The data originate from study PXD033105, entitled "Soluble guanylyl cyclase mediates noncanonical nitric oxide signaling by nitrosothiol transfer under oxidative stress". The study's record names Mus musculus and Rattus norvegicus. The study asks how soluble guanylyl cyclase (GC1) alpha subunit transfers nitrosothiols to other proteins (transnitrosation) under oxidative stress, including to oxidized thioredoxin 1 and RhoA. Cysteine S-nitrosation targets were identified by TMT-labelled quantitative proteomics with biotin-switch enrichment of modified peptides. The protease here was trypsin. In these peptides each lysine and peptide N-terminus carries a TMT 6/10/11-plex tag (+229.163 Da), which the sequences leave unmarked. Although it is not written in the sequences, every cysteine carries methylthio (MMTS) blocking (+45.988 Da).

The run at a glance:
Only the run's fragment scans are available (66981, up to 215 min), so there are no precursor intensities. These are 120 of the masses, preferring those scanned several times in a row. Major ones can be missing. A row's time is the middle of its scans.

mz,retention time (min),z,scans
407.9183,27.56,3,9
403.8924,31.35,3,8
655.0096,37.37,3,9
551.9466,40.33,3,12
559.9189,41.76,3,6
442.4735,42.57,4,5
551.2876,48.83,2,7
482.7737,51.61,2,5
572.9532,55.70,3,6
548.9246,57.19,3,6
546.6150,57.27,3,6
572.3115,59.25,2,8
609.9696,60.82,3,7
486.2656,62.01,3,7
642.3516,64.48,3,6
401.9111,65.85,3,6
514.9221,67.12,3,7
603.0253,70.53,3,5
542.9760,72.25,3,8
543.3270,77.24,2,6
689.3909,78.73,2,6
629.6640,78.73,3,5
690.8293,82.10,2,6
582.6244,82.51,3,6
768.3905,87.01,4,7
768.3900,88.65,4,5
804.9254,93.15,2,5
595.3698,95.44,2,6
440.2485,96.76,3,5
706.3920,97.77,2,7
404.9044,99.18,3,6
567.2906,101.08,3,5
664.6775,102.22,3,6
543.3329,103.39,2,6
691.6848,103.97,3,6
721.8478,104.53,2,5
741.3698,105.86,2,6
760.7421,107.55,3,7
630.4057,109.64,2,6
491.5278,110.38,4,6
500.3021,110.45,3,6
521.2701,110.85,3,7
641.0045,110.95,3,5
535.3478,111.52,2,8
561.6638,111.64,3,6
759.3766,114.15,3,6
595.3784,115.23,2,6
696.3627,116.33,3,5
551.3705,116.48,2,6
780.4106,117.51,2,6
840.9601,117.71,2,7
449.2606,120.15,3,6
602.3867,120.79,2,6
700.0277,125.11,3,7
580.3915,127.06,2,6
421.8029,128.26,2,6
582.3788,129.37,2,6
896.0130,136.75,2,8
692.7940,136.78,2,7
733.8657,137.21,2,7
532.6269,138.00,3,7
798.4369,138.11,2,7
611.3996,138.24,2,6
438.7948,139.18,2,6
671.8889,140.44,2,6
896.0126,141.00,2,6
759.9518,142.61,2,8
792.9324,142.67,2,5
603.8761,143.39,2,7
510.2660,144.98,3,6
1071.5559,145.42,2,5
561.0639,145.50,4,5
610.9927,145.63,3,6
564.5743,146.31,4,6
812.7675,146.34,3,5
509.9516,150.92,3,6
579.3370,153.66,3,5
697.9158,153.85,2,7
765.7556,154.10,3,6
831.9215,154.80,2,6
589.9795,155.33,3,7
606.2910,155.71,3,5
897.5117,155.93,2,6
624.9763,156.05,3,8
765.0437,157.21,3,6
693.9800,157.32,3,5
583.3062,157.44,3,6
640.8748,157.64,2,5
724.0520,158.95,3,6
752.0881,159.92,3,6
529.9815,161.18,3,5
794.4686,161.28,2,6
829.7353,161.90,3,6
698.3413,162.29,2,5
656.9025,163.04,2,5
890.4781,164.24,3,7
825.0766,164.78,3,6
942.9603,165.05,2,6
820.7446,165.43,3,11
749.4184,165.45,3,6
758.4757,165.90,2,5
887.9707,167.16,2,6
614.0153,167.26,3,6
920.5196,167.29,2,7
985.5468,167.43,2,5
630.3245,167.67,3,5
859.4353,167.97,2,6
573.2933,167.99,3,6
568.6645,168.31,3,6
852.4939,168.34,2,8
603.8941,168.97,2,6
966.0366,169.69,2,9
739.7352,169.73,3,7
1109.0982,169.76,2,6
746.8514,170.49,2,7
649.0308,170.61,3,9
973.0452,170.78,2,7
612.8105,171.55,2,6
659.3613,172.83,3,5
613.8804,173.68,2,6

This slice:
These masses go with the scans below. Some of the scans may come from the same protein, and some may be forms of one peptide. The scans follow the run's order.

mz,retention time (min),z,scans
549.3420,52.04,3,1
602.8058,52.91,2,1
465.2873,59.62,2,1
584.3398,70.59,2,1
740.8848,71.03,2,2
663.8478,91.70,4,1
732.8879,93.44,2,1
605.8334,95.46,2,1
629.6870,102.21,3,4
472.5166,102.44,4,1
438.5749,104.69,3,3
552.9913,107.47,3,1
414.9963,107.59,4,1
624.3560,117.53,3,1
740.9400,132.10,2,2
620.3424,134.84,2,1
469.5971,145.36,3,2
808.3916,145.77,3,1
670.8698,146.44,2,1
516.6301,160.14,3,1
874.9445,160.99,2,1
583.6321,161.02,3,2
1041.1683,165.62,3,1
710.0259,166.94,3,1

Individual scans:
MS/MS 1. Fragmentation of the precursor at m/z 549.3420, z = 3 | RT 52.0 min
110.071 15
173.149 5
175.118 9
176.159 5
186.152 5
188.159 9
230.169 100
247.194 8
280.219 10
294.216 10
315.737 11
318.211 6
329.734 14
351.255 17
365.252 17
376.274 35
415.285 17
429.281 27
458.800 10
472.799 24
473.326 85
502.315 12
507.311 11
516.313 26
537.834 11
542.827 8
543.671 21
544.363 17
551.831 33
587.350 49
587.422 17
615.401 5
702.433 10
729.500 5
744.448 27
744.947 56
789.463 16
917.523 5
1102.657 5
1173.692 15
Peptide: not identified

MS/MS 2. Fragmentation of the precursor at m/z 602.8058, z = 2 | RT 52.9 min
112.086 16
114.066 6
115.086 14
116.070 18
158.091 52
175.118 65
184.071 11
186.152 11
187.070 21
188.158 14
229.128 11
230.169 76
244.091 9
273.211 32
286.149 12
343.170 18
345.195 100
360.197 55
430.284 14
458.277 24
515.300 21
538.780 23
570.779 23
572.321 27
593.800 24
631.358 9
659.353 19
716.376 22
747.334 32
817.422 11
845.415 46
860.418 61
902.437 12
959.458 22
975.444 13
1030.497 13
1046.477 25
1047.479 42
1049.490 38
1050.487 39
Peptide: DLGGSGEGGAR (99%)
Protein: NLR family member X1 (Nlrx1, Q3TL44, Mus musculus)
Assignments:
112.086 16 imm R-NH3
114.066 6 ?
115.086 14 ?
116.070 18 ?
158.091 52 y1-NH3
175.118 65 y1
184.071 11 ?
186.152 11 ?
187.070 21 int GE
188.158 14 ?
229.128 11 y2-NH3
230.169 76 cleaved tag
244.091 9 int GEG
273.211 32 ?
286.149 12 y3-NH3
343.170 18 y4-NH3
345.195 100 b1
360.197 55 y4
430.284 14 a2
458.277 24 b2
515.300 21 b3
538.780 23 ?
570.779 23 ?
572.321 27 b4
593.800 24 precursor-H2O++
631.358 9 a5
659.353 19 b5
716.376 22 b6
747.334 32 y9
817.422 11 a7
845.415 46 b7
860.418 61 y10
902.437 12 b8
959.458 22 b9
975.444 13 ?
1030.497 13 b10
1046.477 25 ?
1047.479 42 ?
1049.490 38 ?
1050.487 39 ?

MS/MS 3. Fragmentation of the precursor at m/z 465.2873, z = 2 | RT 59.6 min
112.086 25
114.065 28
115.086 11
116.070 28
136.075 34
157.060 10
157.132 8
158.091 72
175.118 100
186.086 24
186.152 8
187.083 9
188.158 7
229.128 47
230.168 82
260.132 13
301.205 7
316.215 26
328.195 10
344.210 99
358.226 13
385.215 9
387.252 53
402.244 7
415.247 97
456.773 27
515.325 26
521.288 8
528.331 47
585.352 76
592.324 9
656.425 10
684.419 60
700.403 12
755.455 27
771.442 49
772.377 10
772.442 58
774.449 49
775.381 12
Peptide: NAIGVAR (98%)
Protein: N(4)-(Beta-N-acetylglucosaminyl)-L-asparaginase (Aga, P30919, Rattus norvegicus)
Assignments:
112.086 25 imm R-NH3
114.065 28 ?
115.086 11 ?
116.070 28 ?
136.075 34 ?
157.060 10 ?
157.132 8 ?
158.091 72 y1-NH3
175.118 100 y1
186.086 24 ?
186.152 8 ?
187.083 9 ?
188.158 7 ?
229.128 47 y2-NH3
230.168 82 cleaved tag
260.132 13 ?
301.205 7 ?
316.215 26 a1
328.195 10 y3-NH3
344.210 99 b1
358.226 13 ?
385.215 9 y4-NH3
387.252 53 a2
402.244 7 y4
415.247 97 b2
456.773 27 precursor-NH3++
515.325 26 y5
521.288 8 ?
528.331 47 b3
585.352 76 b4
592.324 9 ?
656.425 10 a5
684.419 60 b5
700.403 12 ?
755.455 27 b6
771.442 49 ?
772.377 10 ?
772.442 58 ?
774.449 49 ?
775.381 12 ?

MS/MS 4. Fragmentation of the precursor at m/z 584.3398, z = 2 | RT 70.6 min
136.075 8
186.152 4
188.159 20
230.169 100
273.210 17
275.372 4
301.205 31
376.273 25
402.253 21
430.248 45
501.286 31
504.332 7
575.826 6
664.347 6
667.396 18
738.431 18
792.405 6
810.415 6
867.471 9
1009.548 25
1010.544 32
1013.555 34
Peptide: unassigned

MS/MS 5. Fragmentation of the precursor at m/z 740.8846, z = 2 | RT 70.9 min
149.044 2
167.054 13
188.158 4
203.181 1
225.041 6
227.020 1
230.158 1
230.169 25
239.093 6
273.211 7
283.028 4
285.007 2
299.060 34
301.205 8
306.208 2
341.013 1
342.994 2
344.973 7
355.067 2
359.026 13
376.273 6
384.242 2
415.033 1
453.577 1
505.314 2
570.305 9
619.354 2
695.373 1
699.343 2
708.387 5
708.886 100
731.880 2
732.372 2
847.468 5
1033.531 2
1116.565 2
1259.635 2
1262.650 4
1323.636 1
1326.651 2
Peptide: AM[+15.9949]ADEVNEK (90%)
Protein: Caveolin-1 (Cav1, P41350, Rattus norvegicus)
Assignments:
149.044 2 ?
167.054 13 ?
188.158 4 ?
203.181 1 ?
225.041 6 ?
227.020 1 ?
230.158 1 ?
230.169 25 cleaved tag
239.093 6 ?
273.211 7 a1
283.028 4 ?
285.007 2 ?
299.060 34 ?
301.205 8 b1
306.208 2 ?
341.013 1 ?
342.994 2 ?
344.973 7 ?
355.067 2 ?
359.026 13 ?
376.273 6 y1
384.242 2 b2-CH4SO
415.033 1 ?
453.577 1 ?
505.314 2 y2
570.305 9 b4-CH4SO
619.354 2 y3
695.373 1 ?
699.343 2 b5-CH4SO
708.387 5 ?
708.886 100 precursor-CH4SO++
731.880 2 precursor-H2O++
732.372 2 precursor-NH3++
847.468 5 y5
1033.531 2 y7
1116.565 2 y8-CH4SO
1259.635 2 ?
1262.650 4 ?
1323.636 1 ?
1326.651 2 ?

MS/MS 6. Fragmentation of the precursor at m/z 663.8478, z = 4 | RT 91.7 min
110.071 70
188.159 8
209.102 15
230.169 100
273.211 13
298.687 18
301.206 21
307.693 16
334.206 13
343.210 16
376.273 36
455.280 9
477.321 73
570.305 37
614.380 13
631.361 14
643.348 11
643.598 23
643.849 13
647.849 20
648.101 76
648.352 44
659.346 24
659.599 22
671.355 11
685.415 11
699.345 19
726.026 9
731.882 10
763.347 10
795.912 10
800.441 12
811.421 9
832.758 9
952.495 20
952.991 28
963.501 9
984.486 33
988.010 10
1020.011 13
Peptide: AM[+15.9949]ADEVNEKQVYDAHTK (99%)
Protein: Caveolin-1 (Cav1, P41350, Rattus norvegicus)
Assignments:
110.071 70 imm H
188.159 8 ?
209.102 15 int AH
230.169 100 cleaved tag
273.211 13 a1
298.687 18 y3-H2O++
301.206 21 b1
307.693 16 y3++
334.206 13 y4-H2O++
343.210 16 y4++
376.273 36 y1
455.280 9 b3-CH4SO
477.321 73 y2
570.305 37 b4-CH4SO
614.380 13 y3
631.361 14 ?
643.348 11 ?
643.598 23 ?
643.849 13 ?
647.849 20 precursor-CH4SO++++
648.101 76 ?
648.352 44 ?
659.346 24 precursor-H2O++++
659.599 22 precursor-NH3++++
671.355 11 ?
685.415 11 y4
699.345 19 b5-CH4SO
726.026 9 b15+++
731.882 10 b9++
763.347 10 b5
795.912 10 b10++
800.441 12 y5
811.421 9 ?
832.758 9 ?
952.495 20 ?
952.991 28 ?
963.501 9 y6
984.486 33 b13++
988.010 10 ?
1020.011 13 b14++

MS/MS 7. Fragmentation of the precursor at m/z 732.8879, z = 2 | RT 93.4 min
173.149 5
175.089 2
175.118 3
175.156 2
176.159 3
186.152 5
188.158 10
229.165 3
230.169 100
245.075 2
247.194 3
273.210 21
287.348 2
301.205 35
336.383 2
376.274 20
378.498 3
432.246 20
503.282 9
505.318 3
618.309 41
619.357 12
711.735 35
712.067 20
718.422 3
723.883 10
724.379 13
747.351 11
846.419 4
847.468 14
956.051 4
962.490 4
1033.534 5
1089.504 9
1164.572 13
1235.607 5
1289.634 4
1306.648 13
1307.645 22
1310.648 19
Compared with scan 5, the neutral mass is about 15.99 Da lighter. The peaks in common include scan 5's b1, y1, y2, y3, y5 and y7.
Peptide: AMADEVNEK (99%)
Protein: Caveolin-1 (Cav1, P41350, Rattus norvegicus)
Assignments:
173.149 5 ?
175.089 2 ?
175.118 3 ?
175.156 2 ?
176.159 3 ?
186.152 5 ?
188.158 10 ?
229.165 3 ?
230.169 100 cleaved tag
245.075 2 int DE
247.194 3 ?
273.210 21 a1
287.348 2 ?
301.205 35 b1
336.383 2 ?
376.274 20 y1
378.498 3 ?
432.246 20 b2
503.282 9 b3
505.318 3 y2
618.309 41 b4
619.357 12 y3
711.735 35 ?
712.067 20 ?
718.422 3 y4
723.883 10 precursor-H2O++
724.379 13 precursor-NH3++
747.351 11 b5
846.419 4 b6
847.468 14 y5
956.051 4 ?
962.490 4 y6
1033.534 5 y7
1089.504 9 b8
1164.572 13 y8
1235.607 5 ?
1289.634 4 ?
1306.648 13 ?
1307.645 22 ?
1310.648 19 ?

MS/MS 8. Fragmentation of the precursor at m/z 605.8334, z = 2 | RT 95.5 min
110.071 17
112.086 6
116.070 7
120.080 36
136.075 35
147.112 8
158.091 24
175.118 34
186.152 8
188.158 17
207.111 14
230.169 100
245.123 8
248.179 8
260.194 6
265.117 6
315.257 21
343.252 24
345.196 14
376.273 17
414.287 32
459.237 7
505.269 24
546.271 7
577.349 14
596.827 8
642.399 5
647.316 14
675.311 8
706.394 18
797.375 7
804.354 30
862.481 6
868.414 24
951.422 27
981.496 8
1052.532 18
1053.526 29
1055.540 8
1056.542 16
Peptide: LAYEGVSSR (99%)
Protein: NLR family member X1 (Nlrx1, Q3TL44, Mus musculus)
Assignments:
110.071 17 ?
112.086 6 imm R-NH3
116.070 7 ?
120.080 36 ?
136.075 35 imm Y
147.112 8 ?
158.091 24 y1-NH3
175.118 34 y1
186.152 8 ?
188.158 17 ?
207.111 14 ?
230.169 100 cleaved tag
245.123 8 y2-NH3
248.179 8 ?
260.194 6 ?
265.117 6 ?
315.257 21 a1
343.252 24 b1
345.196 14 ?
376.273 17 ?
414.287 32 b2
459.237 7 ?
505.269 24 y5
546.271 7 ?
577.349 14 b3
596.827 8 precursor-H2O++
642.399 5 ?
647.316 14 ?
675.311 8 ?
706.394 18 b4
797.375 7 y7
804.354 30 ?
862.481 6 b6
868.414 24 y8
951.422 27 ?
981.496 8 ?
1052.532 18 ?
1053.526 29 ?
1055.540 8 ?
1056.542 16 ?

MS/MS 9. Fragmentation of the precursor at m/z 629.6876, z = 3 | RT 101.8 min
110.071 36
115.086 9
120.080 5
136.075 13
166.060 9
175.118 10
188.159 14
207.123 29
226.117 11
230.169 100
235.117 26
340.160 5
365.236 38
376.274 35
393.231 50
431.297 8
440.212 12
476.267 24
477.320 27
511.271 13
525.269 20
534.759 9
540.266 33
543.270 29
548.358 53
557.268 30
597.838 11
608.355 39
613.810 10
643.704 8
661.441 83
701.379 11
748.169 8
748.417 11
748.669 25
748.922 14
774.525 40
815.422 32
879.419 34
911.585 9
Peptide: YM[+15.9949]PQNPHIIATK (99%)
Protein: Histone-binding protein RBBP7 (Rbbp7, Q71UF4, Rattus norvegicus)
Assignments:
110.071 36 imm H
115.086 9 ?
120.080 5 ?
136.075 13 imm Y
166.060 9 ?
175.118 10 ?
188.159 14 ?
207.123 29 int PH-CO
226.117 11 int PQ
230.169 100 cleaved tag
235.117 26 int PH
340.160 5 int PQN
365.236 38 a1
376.274 35 y1
393.231 50 b1
431.297 8 ?
440.212 12 ?
476.267 24 b2-CH4SO
477.320 27 y2
511.271 13 ?
525.269 20 ?
534.759 9 ?
540.266 33 b2
543.270 29 ?
548.358 53 y3
557.268 30 b7++
597.838 11 ?
608.355 39 precursor-CH4SO+++
613.810 10 b8++
643.704 8 ?
661.441 83 y4
701.379 11 b4-CH4SO
748.169 8 ?
748.417 11 ?
748.669 25 ?
748.922 14 ?
774.525 40 y5
815.422 32 b5-CH4SO
879.419 34 b5
911.585 9 y6

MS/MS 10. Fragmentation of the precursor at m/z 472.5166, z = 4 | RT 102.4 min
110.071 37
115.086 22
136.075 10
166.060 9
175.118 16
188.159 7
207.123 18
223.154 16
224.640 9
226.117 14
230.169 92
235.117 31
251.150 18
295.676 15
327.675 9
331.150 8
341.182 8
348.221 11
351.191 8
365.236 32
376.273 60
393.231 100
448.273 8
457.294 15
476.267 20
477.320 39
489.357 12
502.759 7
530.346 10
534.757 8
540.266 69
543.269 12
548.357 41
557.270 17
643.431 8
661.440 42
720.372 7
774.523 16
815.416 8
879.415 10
The same neutral mass as scan 9, at another charge. Shared peaks include scan 9's b2, b5, b7++, y1, y2, y3, y4 and y5.
Peptide: YM[+15.9949]PQNPHIIATK (99%)
Protein: Histone-binding protein RBBP7 (Rbbp7, Q71UF4, Rattus norvegicus)
Assignments:
110.071 37 imm H
115.086 22 ?
136.075 10 imm Y
166.060 9 ?
175.118 16 ?
188.159 7 ?
207.123 18 int PH-CO
223.154 16 int HI-CO
224.640 9 ?
226.117 14 int PQ
230.169 92 cleaved tag
235.117 31 int PH
251.150 18 int HI
295.676 15 ?
327.675 9 ?
331.150 8 ?
341.182 8 ?
348.221 11 ?
351.191 8 ?
365.236 32 a1
376.273 60 y1
393.231 100 b1
448.273 8 ?
457.294 15 ?
476.267 20 b2-CH4SO
477.320 39 y2
489.357 12 ?
502.759 7 ?
530.346 10 y3-H2O
534.757 8 ?
540.266 69 b2
543.269 12 ?
548.357 41 y3
557.270 17 b7++
643.431 8 y4-H2O
661.440 42 y4
720.372 7 ?
774.523 16 y5
815.416 8 b5-CH4SO
879.415 10 b5

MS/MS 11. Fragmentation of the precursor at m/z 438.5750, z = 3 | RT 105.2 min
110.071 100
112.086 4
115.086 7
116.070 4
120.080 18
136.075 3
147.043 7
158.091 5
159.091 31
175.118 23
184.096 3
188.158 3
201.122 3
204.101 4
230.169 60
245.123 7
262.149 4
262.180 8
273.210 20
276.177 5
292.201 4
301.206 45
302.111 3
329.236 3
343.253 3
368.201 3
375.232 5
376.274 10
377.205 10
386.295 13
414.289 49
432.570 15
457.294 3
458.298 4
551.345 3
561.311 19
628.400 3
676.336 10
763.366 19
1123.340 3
Peptide: ALHSDWLSR (99%)
Protein: N(4)-(Beta-N-acetylglucosaminyl)-L-asparaginase (Aga, P30919, Rattus norvegicus)
Assignments:
110.071 100 imm H
112.086 4 imm R-NH3
115.086 7 ?
116.070 4 ?
120.080 18 ?
136.075 3 ?
147.043 7 ?
158.091 5 y1-NH3
159.091 31 imm W
175.118 23 y1
184.096 3 ?
188.158 3 ?
201.122 3 int LS
204.101 4 ?
230.169 60 cleaved tag
245.123 7 y2-NH3
262.149 4 y2
262.180 8 ?
273.210 20 a1
276.177 5 b3++
292.201 4 ?
301.206 45 b1
302.111 3 int DW
329.236 3 ?
343.253 3 ?
368.201 3 b5-H2O++
375.232 5 y3
376.274 10 ?
377.205 10 b5++
386.295 13 a2
414.289 49 b2
432.570 15 precursor-H2O+++
457.294 3 ?
458.298 4 ?
551.345 3 b3
561.311 19 y4
628.400 3 ?
676.336 10 y5
763.366 19 y6
1123.340 3 ?

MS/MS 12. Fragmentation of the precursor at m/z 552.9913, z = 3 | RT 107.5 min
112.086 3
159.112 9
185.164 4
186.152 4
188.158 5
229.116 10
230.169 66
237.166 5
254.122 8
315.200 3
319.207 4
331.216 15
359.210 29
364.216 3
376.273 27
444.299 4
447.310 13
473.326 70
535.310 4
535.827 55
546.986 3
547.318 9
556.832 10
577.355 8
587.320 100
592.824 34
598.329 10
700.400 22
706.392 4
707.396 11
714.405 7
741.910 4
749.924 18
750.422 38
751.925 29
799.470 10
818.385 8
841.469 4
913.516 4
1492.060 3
Peptide: EIDLVNRDPK (99%)
Protein: Caveolin-1 (Cav1, P41350, Rattus norvegicus) (or a close relative)
Assignments:
112.086 3 imm R-NH3
159.112 9 ?
185.164 4 ?
186.152 4 ?
188.158 5 ?
229.116 10 int ID
230.169 66 cleaved tag
237.166 5 y2++
254.122 8 ?
315.200 3 ?
319.207 4 ?
331.216 15 a1
359.210 29 b1
364.216 3 y4-NH3++
376.273 27 y1
444.299 4 a2
447.310 13 ?
473.326 70 y2
535.310 4 b7++
535.827 55 y7++
546.986 3 precursor-H2O+++
547.318 9 precursor-NH3+++
556.832 10 ?
577.355 8 ?
587.320 100 b3
592.824 34 b8++
598.329 10 ?
700.400 22 b4
706.392 4 ?
707.396 11 ?
714.405 7 ?
741.910 4 ?
749.924 18 ?
750.422 38 ?
751.925 29 ?
799.470 10 b5
818.385 8 ?
841.469 4 y5-NH3
913.516 4 b6
1492.060 3 ?

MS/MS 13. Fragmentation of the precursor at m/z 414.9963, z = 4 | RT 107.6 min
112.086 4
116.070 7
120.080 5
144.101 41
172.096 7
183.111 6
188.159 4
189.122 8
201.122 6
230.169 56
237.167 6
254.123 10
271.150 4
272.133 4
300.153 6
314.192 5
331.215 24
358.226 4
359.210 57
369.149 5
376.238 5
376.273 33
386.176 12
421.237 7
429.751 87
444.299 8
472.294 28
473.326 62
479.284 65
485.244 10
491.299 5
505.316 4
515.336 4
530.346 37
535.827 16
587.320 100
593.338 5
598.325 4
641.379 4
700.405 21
Same neutral mass as scan 12, in a different charge state and at about the same time. The peaks in common include scan 12's b1, b3, b4, y1, y2, y2++ and y7++.
Peptide: EIDLVNRDPK (99%)
Protein: Caveolin-1 (Cav1, P41350, Rattus norvegicus) (or a close relative)
Assignments:
112.086 4 imm R-NH3
116.070 7 ?
120.080 5 ?
144.101 41 ?
172.096 7 ?
183.111 6 ?
188.159 4 ?
189.122 8 ?
201.122 6 ?
230.169 56 cleaved tag
237.167 6 y2++
254.123 10 ?
271.150 4 int NR
272.133 4 int RD
300.153 6 ?
314.192 5 ?
331.215 24 a1
358.226 4 ?
359.210 57 b1
369.149 5 ?
376.238 5 ?
376.273 33 y1
386.176 12 int NRD
421.237 7 y5-NH3++
429.751 87 y5++
444.299 8 a2
472.294 28 b2
473.326 62 y2
479.284 65 y6++
485.244 10 int VNRD
491.299 5 ?
505.316 4 ?
515.336 4 ?
530.346 37 ?
535.827 16 y7++
587.320 100 b3
593.338 5 y8++
598.325 4 ?
641.379 4 ?
700.405 21 b4

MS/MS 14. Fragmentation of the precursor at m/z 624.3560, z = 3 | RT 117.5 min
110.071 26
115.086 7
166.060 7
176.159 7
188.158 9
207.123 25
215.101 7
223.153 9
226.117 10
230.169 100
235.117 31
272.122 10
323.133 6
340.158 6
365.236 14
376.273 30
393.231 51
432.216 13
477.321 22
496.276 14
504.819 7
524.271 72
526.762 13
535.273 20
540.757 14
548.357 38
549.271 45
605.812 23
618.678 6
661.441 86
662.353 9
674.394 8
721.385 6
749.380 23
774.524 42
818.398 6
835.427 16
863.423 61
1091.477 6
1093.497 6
Relative to scan 10, this peptide measures about 15.99 Da lighter. The peaks in common include scan 10's b1, y1, y2, y3, y4 and y5. Shifted by that mass, divided by the ion's charge: that scan's b2 to 524.271, b5 to 863.423, b7++ to 549.271.
Peptide: YMPQNPHIIATK (99%)
Protein: Histone-binding protein RBBP7 (Rbbp7, Q71UF4, Rattus norvegicus)
Assignments:
110.071 26 imm H
115.086 7 ?
166.060 7 ?
176.159 7 ?
188.158 9 ?
207.123 25 int PH-CO
215.101 7 ?
223.153 9 ?
226.117 10 int PQ
230.169 100 cleaved tag
235.117 31 int PH
272.122 10 ?
323.133 6 ?
340.158 6 int PQN
365.236 14 a1
376.273 30 y1
393.231 51 b1
432.216 13 ?
477.321 22 y2
496.276 14 a2
504.819 7 y7++
524.271 72 b2
526.762 13 ?
535.273 20 ?
540.757 14 b7-NH3++
548.357 38 y3
549.271 45 b7++
605.812 23 b8++
618.678 6 precursor-NH3+++
661.441 86 y4
662.353 9 b9++
674.394 8 y10++
721.385 6 a4
749.380 23 b4
774.524 42 y5
818.398 6 ?
835.427 16 a5
863.423 61 b5
1091.477 6 ?
1093.497 6 ?

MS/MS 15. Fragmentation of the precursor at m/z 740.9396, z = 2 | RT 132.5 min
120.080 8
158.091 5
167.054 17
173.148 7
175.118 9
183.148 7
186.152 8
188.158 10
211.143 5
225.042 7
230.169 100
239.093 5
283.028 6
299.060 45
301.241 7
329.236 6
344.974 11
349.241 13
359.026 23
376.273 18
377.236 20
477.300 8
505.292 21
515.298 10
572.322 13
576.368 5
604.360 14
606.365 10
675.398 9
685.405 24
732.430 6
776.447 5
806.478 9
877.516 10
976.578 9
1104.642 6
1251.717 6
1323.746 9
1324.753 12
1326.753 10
Peptide: FQVATVTEK (99%)
Protein: Proteasome subunit beta type-4 (Psmb4, P34067, Rattus norvegicus)
Assignments:
120.080 8 imm F
158.091 5 ?
167.054 17 ?
173.148 7 ?
175.118 9 ?
183.148 7 ?
186.152 8 ?
188.158 10 ?
211.143 5 ?
225.042 7 ?
230.169 100 cleaved tag
239.093 5 ?
283.028 6 ?
299.060 45 ?
301.241 7 ?
329.236 6 ?
344.974 11 ?
349.241 13 a1
359.026 23 ?
376.273 18 y1
377.236 20 b1
477.300 8 a2
505.292 21 b2
515.298 10 ?
572.322 13 ?
576.368 5 a3
604.360 14 b3
606.365 10 y3
675.398 9 b4
685.405 24 ?
732.430 6 precursor-NH3++
776.447 5 b5
806.478 9 y5
877.516 10 y6
976.578 9 ?
1104.642 6 y8
1251.717 6 ?
1323.746 9 ?
1324.753 12 ?
1326.753 10 ?

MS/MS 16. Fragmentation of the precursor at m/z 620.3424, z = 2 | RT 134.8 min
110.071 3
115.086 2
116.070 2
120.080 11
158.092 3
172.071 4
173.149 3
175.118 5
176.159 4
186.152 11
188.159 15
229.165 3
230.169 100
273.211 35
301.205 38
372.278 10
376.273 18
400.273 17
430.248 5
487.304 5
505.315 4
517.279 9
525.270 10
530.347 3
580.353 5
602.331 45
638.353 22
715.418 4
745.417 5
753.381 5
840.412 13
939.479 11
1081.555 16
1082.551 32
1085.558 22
Peptide: AVSDICK (99%)
Protein: Fermitin family homolog 2 (Fermt2, Q8CIB5, Mus musculus)
Assignments:
110.071 3 ?
115.086 2 ?
116.070 2 ?
120.080 11 ?
158.092 3 ?
172.071 4 ?
173.149 3 ?
175.118 5 ?
176.159 4 ?
186.152 11 ?
188.159 15 ?
229.165 3 ?
230.169 100 cleaved tag
273.211 35 a1
301.205 38 b1
372.278 10 a2
376.273 18 y1
400.273 17 b2
430.248 5 ?
487.304 5 b3
505.315 4 ?
517.279 9 ?
525.270 10 y2
530.347 3 ?
580.353 5 ?
602.331 45 b4
638.353 22 y3
715.418 4 b5
745.417 5 ?
753.381 5 y4
840.412 13 y5
939.479 11 y6
1081.555 16 ?
1082.551 32 ?
1085.558 22 ?

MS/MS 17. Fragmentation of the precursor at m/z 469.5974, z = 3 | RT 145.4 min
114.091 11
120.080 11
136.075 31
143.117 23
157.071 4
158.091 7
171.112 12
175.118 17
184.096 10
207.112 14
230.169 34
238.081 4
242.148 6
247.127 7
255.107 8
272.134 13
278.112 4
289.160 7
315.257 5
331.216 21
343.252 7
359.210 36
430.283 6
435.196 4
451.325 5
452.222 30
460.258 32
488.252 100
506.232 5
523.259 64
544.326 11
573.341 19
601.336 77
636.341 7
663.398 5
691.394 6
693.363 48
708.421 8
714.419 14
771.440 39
Peptide: EELIGIAYNR (99%)
Protein: Fermitin family homolog 2 (Fermt2, Q8CIB5, Mus musculus)
Assignments:
114.091 11 ?
120.080 11 ?
136.075 31 imm Y
143.117 23 int IG-CO
157.071 4 ?
158.091 7 y1-NH3
171.112 12 int IG
175.118 17 y1
184.096 10 ?
207.112 14 ?
230.169 34 cleaved tag
238.081 4 ?
242.148 6 int GIA
247.127 7 ?
255.107 8 ?
272.134 13 y2-NH3
278.112 4 int YN
289.160 7 y2
315.257 5 ?
331.216 21 a1
343.252 7 ?
359.210 36 b1
430.283 6 ?
435.196 4 y3-NH3
451.325 5 ?
452.222 30 y3
460.258 32 a2
488.252 100 b2
506.232 5 y4-NH3
523.259 64 y4
544.326 11 ?
573.341 19 a3
601.336 77 b3
636.341 7 y5
663.398 5 ?
691.394 6 ?
693.363 48 y6
708.421 8 ?
714.419 14 b4
771.440 39 b5

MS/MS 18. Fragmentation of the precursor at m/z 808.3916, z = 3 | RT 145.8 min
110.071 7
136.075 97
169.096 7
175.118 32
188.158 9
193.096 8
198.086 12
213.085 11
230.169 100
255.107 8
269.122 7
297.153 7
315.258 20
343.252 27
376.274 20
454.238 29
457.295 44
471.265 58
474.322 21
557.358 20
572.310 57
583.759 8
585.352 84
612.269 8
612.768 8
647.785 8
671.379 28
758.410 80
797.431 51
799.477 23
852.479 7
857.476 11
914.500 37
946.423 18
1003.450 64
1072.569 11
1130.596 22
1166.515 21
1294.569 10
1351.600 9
Peptide: LNQPDCGYGAGGTGVSVTPAQR (90%)
Assignments:
110.071 7 ?
136.075 97 imm Y
169.096 7 int PA
175.118 32 y1
188.158 9 ?
193.096 8 ?
198.086 12 ?
213.085 11 int PD
230.169 100 cleaved tag
255.107 8 ?
269.122 7 ?
297.153 7 int PAQ
315.258 20 a1
343.252 27 b1
376.274 20 ?
454.238 29 y4-NH3
457.295 44 b2
471.265 58 y4
474.322 21 ?
557.358 20 a3
572.310 57 y5
583.759 8 ?
585.352 84 b3
612.269 8 ?
612.768 8 ?
647.785 8 ?
671.379 28 y6
758.410 80 y7
797.431 51 b5
799.477 23 ?
852.479 7 ?
857.476 11 y8
914.500 37 y9
946.423 18 b6
1003.450 64 b7
1072.569 11 y11
1130.596 22 ?
1166.515 21 b8
1294.569 10 b10
1351.600 9 b11

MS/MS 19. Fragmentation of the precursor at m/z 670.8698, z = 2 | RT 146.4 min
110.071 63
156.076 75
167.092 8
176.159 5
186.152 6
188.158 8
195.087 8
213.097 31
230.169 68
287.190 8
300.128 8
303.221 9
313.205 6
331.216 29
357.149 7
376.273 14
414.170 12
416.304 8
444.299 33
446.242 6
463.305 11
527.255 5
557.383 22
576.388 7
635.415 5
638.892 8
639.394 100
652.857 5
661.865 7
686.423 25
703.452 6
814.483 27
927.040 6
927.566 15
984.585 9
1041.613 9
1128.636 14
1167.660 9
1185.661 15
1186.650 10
Peptide: TLLEQLGGSGH (99%)
Protein: NLR family member X1 (Nlrx1, Q3TL44, Mus musculus)
Assignments:
110.071 63 imm H
156.076 75 y1
167.092 8 ?
176.159 5 ?
186.152 6 ?
188.158 8 ?
195.087 8 y2-H2O
213.097 31 y2
230.169 68 cleaved tag
287.190 8 ?
300.128 8 y3
303.221 9 a1
313.205 6 ?
331.216 29 b1
357.149 7 y4
376.273 14 ?
414.170 12 y5
416.304 8 a2
444.299 33 b2
446.242 6 ?
463.305 11 ?
527.255 5 y6
557.383 22 b3
576.388 7 ?
635.415 5 ?
638.892 8 ?
639.394 100 ?
652.857 5 ?
661.865 7 precursor-H2O++
686.423 25 b4
703.452 6 ?
814.483 27 b5
927.040 6 ?
927.566 15 b6
984.585 9 b7
1041.613 9 b8
1128.636 14 b9
1167.660 9 b10-H2O
1185.661 15 b10
1186.650 10 ?

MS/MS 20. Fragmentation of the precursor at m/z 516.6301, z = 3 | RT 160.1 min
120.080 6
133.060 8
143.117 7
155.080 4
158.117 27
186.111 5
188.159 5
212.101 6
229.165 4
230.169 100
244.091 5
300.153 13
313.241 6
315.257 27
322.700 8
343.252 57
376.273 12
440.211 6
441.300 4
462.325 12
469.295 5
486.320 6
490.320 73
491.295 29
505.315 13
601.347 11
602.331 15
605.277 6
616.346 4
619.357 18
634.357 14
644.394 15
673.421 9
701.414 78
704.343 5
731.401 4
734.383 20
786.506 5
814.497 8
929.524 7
Peptide: VIQMIDENK (70%)
Protein: Cadherin-23 (Cdh23, P58365, Rattus norvegicus), if the peptide is right
Assignments:
120.080 6 ?
133.060 8 ?
143.117 7 ?
155.080 4 ?
158.117 27 ?
186.111 5 ?
188.159 5 ?
212.101 6 ?
229.165 4 ?
230.169 100 cleaved tag
244.091 5 ?
300.153 13 ?
313.241 6 ?
315.257 27 ?
322.700 8 ?
343.252 57 ?
376.273 12 y1
440.211 6 ?
441.300 4 ?
462.325 12 ?
469.295 5 ?
486.320 6 ?
490.320 73 y2
491.295 29 ?
505.315 13 ?
601.347 11 y3-H2O
602.331 15 y3-NH3
605.277 6 ?
616.346 4 ?
619.357 18 y3
634.357 14 ?
644.394 15 ?
673.421 9 a4
701.414 78 b4
704.343 5 ?
731.401 4 ?
734.383 20 y4
786.506 5 a5
814.497 8 b5
929.524 7 b6

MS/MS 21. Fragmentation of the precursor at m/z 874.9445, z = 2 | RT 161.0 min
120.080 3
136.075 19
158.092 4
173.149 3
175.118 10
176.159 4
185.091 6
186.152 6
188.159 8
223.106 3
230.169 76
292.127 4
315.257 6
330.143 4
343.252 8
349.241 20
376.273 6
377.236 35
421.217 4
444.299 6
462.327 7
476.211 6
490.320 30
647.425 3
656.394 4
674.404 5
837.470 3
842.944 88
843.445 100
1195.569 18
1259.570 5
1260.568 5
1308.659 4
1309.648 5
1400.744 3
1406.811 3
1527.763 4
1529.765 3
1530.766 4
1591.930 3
Peptide: FLPSYQAVEYM[+15.9949]R (90%)
Protein: N(4)-(Beta-N-acetylglucosaminyl)-L-asparaginase (Aga, P30919, Rattus norvegicus)
Assignments:
120.080 3 imm F
136.075 19 imm Y
158.092 4 y1-NH3
173.149 3 ?
175.118 10 y1
176.159 4 ?
185.091 6 ?
186.152 6 ?
188.159 8 ?
223.106 3 ?
230.169 76 cleaved tag
292.127 4 ?
315.257 6 ?
330.143 4 ?
343.252 8 ?
349.241 20 a1
376.273 6 ?
377.236 35 b1
421.217 4 y3-CH4SO
444.299 6 ?
462.327 7 a2
476.211 6 int PSYQ
490.320 30 b2
647.425 3 ?
656.394 4 b4-H2O
674.404 5 b4
837.470 3 b5
842.944 88 precursor-CH4SO++
843.445 100 precursor-CH4SO++ iso1
1195.569 18 y10-CH4SO
1259.570 5 y10
1260.568 5 y10 iso1
1308.659 4 y11-CH4SO
1309.648 5 ?
1400.744 3 ?
1406.811 3 ?
1527.763 4 ?
1529.765 3 ?
1530.766 4 ?
1591.930 3 ?

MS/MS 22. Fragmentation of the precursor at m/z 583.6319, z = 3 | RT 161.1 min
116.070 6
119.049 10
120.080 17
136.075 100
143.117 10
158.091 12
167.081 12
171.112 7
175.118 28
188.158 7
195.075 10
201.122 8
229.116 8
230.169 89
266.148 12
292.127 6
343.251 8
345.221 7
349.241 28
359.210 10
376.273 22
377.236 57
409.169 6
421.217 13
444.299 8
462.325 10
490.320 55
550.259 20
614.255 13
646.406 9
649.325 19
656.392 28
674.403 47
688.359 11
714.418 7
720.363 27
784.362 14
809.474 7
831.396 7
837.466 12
The same neutral mass as scan 21, at another charge and at about the same time. Shared peaks include scan 21's b1, b2, b4, b5 and y1.
Peptide: FLPSYQAVEYM[+15.9949]R (99%)
Protein: N(4)-(Beta-N-acetylglucosaminyl)-L-asparaginase (Aga, P30919, Rattus norvegicus)
Assignments:
116.070 6 ?
119.049 10 ?
120.080 17 imm F
136.075 100 imm Y
143.117 10 int AV-CO
158.091 12 y1-NH3
167.081 12 ?
171.112 7 int AV
175.118 28 y1
188.158 7 ?
195.075 10 ?
201.122 8 int VE-CO
229.116 8 int VE
230.169 89 cleaved tag
266.148 12 ?
292.127 6 int YQ
343.251 8 ?
345.221 7 ?
349.241 28 a1
359.210 10 ?
376.273 22 ?
377.236 57 b1
409.169 6 ?
421.217 13 y3-CH4SO
444.299 8 ?
462.325 10 a2
490.320 55 b2
550.259 20 y4-CH4SO
614.255 13 y4
646.406 9 a4
649.325 19 y5-CH4SO
656.392 28 b4-H2O
674.403 47 b4
688.359 11 ?
714.418 7 ?
720.363 27 y6-CH4SO
784.362 14 y6
809.474 7 a5
831.396 7 ?
837.466 12 b5

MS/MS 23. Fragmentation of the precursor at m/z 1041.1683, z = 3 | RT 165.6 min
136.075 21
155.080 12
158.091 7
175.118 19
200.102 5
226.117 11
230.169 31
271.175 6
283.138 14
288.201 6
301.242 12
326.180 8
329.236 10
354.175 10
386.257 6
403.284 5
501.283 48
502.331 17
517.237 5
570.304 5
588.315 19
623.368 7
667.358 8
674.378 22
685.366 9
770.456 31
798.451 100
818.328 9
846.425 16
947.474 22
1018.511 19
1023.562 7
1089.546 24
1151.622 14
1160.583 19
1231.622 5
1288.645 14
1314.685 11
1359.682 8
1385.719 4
Peptide: VGDSPIPGAGAYADDM[+15.9949]AGAAAATGDGDTLLR (99%)
Protein: N(4)-(Beta-N-acetylglucosaminyl)-L-asparaginase (Aga, P30919, Rattus norvegicus)
Assignments:
136.075 21 imm Y
155.080 12 int PG
158.091 7 y1-NH3
175.118 19 y1
200.102 5 int AGA
226.117 11 int PGA
230.169 31 cleaved tag
271.175 6 y2-NH3
283.138 14 int PGAG
288.201 6 y2
301.242 12 a1
326.180 8 ?
329.236 10 b1
354.175 10 int PGAGA
386.257 6 b2
403.284 5 ?
501.283 48 b3
502.331 17 y4
517.237 5 int PGAGAY
570.304 5 b4-H2O
588.315 19 b4
623.368 7 ?
667.358 8 b5-H2O
674.378 22 y6
685.366 9 b5
770.456 31 a6
798.451 100 b6
818.328 9 ?
846.425 16 y8
947.474 22 y9
1018.511 19 y10
1023.562 7 b9
1089.546 24 y11
1151.622 14 b11
1160.583 19 y12
1231.622 5 y13
1288.645 14 y14
1314.685 11 b12
1359.682 8 y15
1385.719 4 b13

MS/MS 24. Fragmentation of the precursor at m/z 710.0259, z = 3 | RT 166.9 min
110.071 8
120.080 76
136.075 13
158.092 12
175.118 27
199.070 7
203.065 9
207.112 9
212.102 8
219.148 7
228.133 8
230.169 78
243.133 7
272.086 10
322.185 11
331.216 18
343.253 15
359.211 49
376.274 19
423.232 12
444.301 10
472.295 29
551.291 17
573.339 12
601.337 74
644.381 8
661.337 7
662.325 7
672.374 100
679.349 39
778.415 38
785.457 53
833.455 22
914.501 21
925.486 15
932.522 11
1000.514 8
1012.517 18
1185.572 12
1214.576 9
Peptide: EIEAIESDSFVQQTFR (99%)
Protein: Serine/Arginine-related protein 53 (Rsrc1, Q5PPJ2, Rattus norvegicus)
Assignments:
110.071 8 ?
120.080 76 imm F
136.075 13 ?
158.092 12 y1-NH3
175.118 27 y1
199.070 7 ?
203.065 9 int SD
207.112 9 ?
212.102 8 ?
219.148 7 ?
228.133 8 int VQ
230.169 78 cleaved tag
243.133 7 int IE
272.086 10 ?
322.185 11 y2
331.216 18 a1
343.253 15 ?
359.211 49 b1
376.274 19 ?
423.232 12 y3
444.301 10 a2
472.295 29 b2
551.291 17 y4
573.339 12 a3
601.337 74 b3
644.381 8 a4
661.337 7 y5-H2O
662.325 7 y5-NH3
672.374 100 b4
679.349 39 y5
778.415 38 y6
785.457 53 b5
833.455 22 ?
914.501 21 b6
925.486 15 y7
932.522 11 ?
1000.514 8 ?
1012.517 18 y8
1185.572 12 b9-H2O
1214.576 9 y10

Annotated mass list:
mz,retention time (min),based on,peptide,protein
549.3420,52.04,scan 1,unlabelled,-
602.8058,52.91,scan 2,DLGGSGEGGAR,Nlrx1
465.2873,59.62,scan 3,NAIGVAR,Aga
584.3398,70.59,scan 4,unlabelled,-
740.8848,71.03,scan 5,AM[+15.9949]ADEVNEK,Cav1
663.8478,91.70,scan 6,AM[+15.9949]ADEVNEKQVYDAHTK,Cav1
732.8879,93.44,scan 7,AMADEVNEK,Cav1
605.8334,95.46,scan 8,LAYEGVSSR,Nlrx1
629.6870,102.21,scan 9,YM[+15.9949]PQNPHIIATK,Rbbp7
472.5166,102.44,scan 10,YM[+15.9949]PQNPHIIATK,Rbbp7
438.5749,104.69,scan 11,ALHSDWLSR,Aga
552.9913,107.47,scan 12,EIDLVNRDPK,Cav1 (or a close relative)
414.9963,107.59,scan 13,EIDLVNRDPK,Cav1 (or a close relative)
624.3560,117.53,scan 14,YMPQNPHIIATK,Rbbp7
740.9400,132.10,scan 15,FQVATVTEK,Psmb4
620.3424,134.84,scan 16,AVSDICK,Fermt2
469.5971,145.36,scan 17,EELIGIAYNR,Fermt2
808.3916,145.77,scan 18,LNQPDCGYGAGGTGVSVTPAQR,-
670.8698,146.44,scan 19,TLLEQLGGSGH,Nlrx1
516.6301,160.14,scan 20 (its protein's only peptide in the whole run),VIQMIDENK (uncertain),"Cdh23, if the peptide is right (rests on one peptide)"
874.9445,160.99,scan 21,FLPSYQAVEYM[+15.9949]R,Aga
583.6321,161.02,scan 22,FLPSYQAVEYM[+15.9949]R,Aga
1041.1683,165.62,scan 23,VGDSPIPGAGAYADDM[+15.9949]AGAAAATGDGDTLLR,Aga
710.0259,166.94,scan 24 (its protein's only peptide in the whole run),EIEAIESDSFVQQTFR,Rsrc1 (rests on one peptide)

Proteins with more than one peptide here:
- Scans 2, 8 and 19: 3 peptides of NLR family member X1 (Nlrx1, Q3TL44, Mus musculus). These scans cover residues 432-440, 885-895 and 965-975 of its 975 residues.
- Scans 3, 11, 21, 22 and 23: 4 peptides of N(4)-(Beta-N-acetylglucosaminyl)-L-asparaginase (Aga, P30919, Rattus norvegicus). These scans cover residues 110-116, 153-161 and 234-276 of its 345 residues.
- Scans 5, 6, 7, 12 and 13: 3 peptides of Caveolin-1 (Cav1, P41350, Rattus norvegicus). These scans cover residues 31-57 of its 178 residues. 1 of the peptides could also come from a close relative.
- Scans 16 and 17: 2 peptides of Fermitin family homolog 2 (Fermt2, Q8CIB5, Mus musculus). These scans cover residues 122-128 and 583-592 of its 680 residues.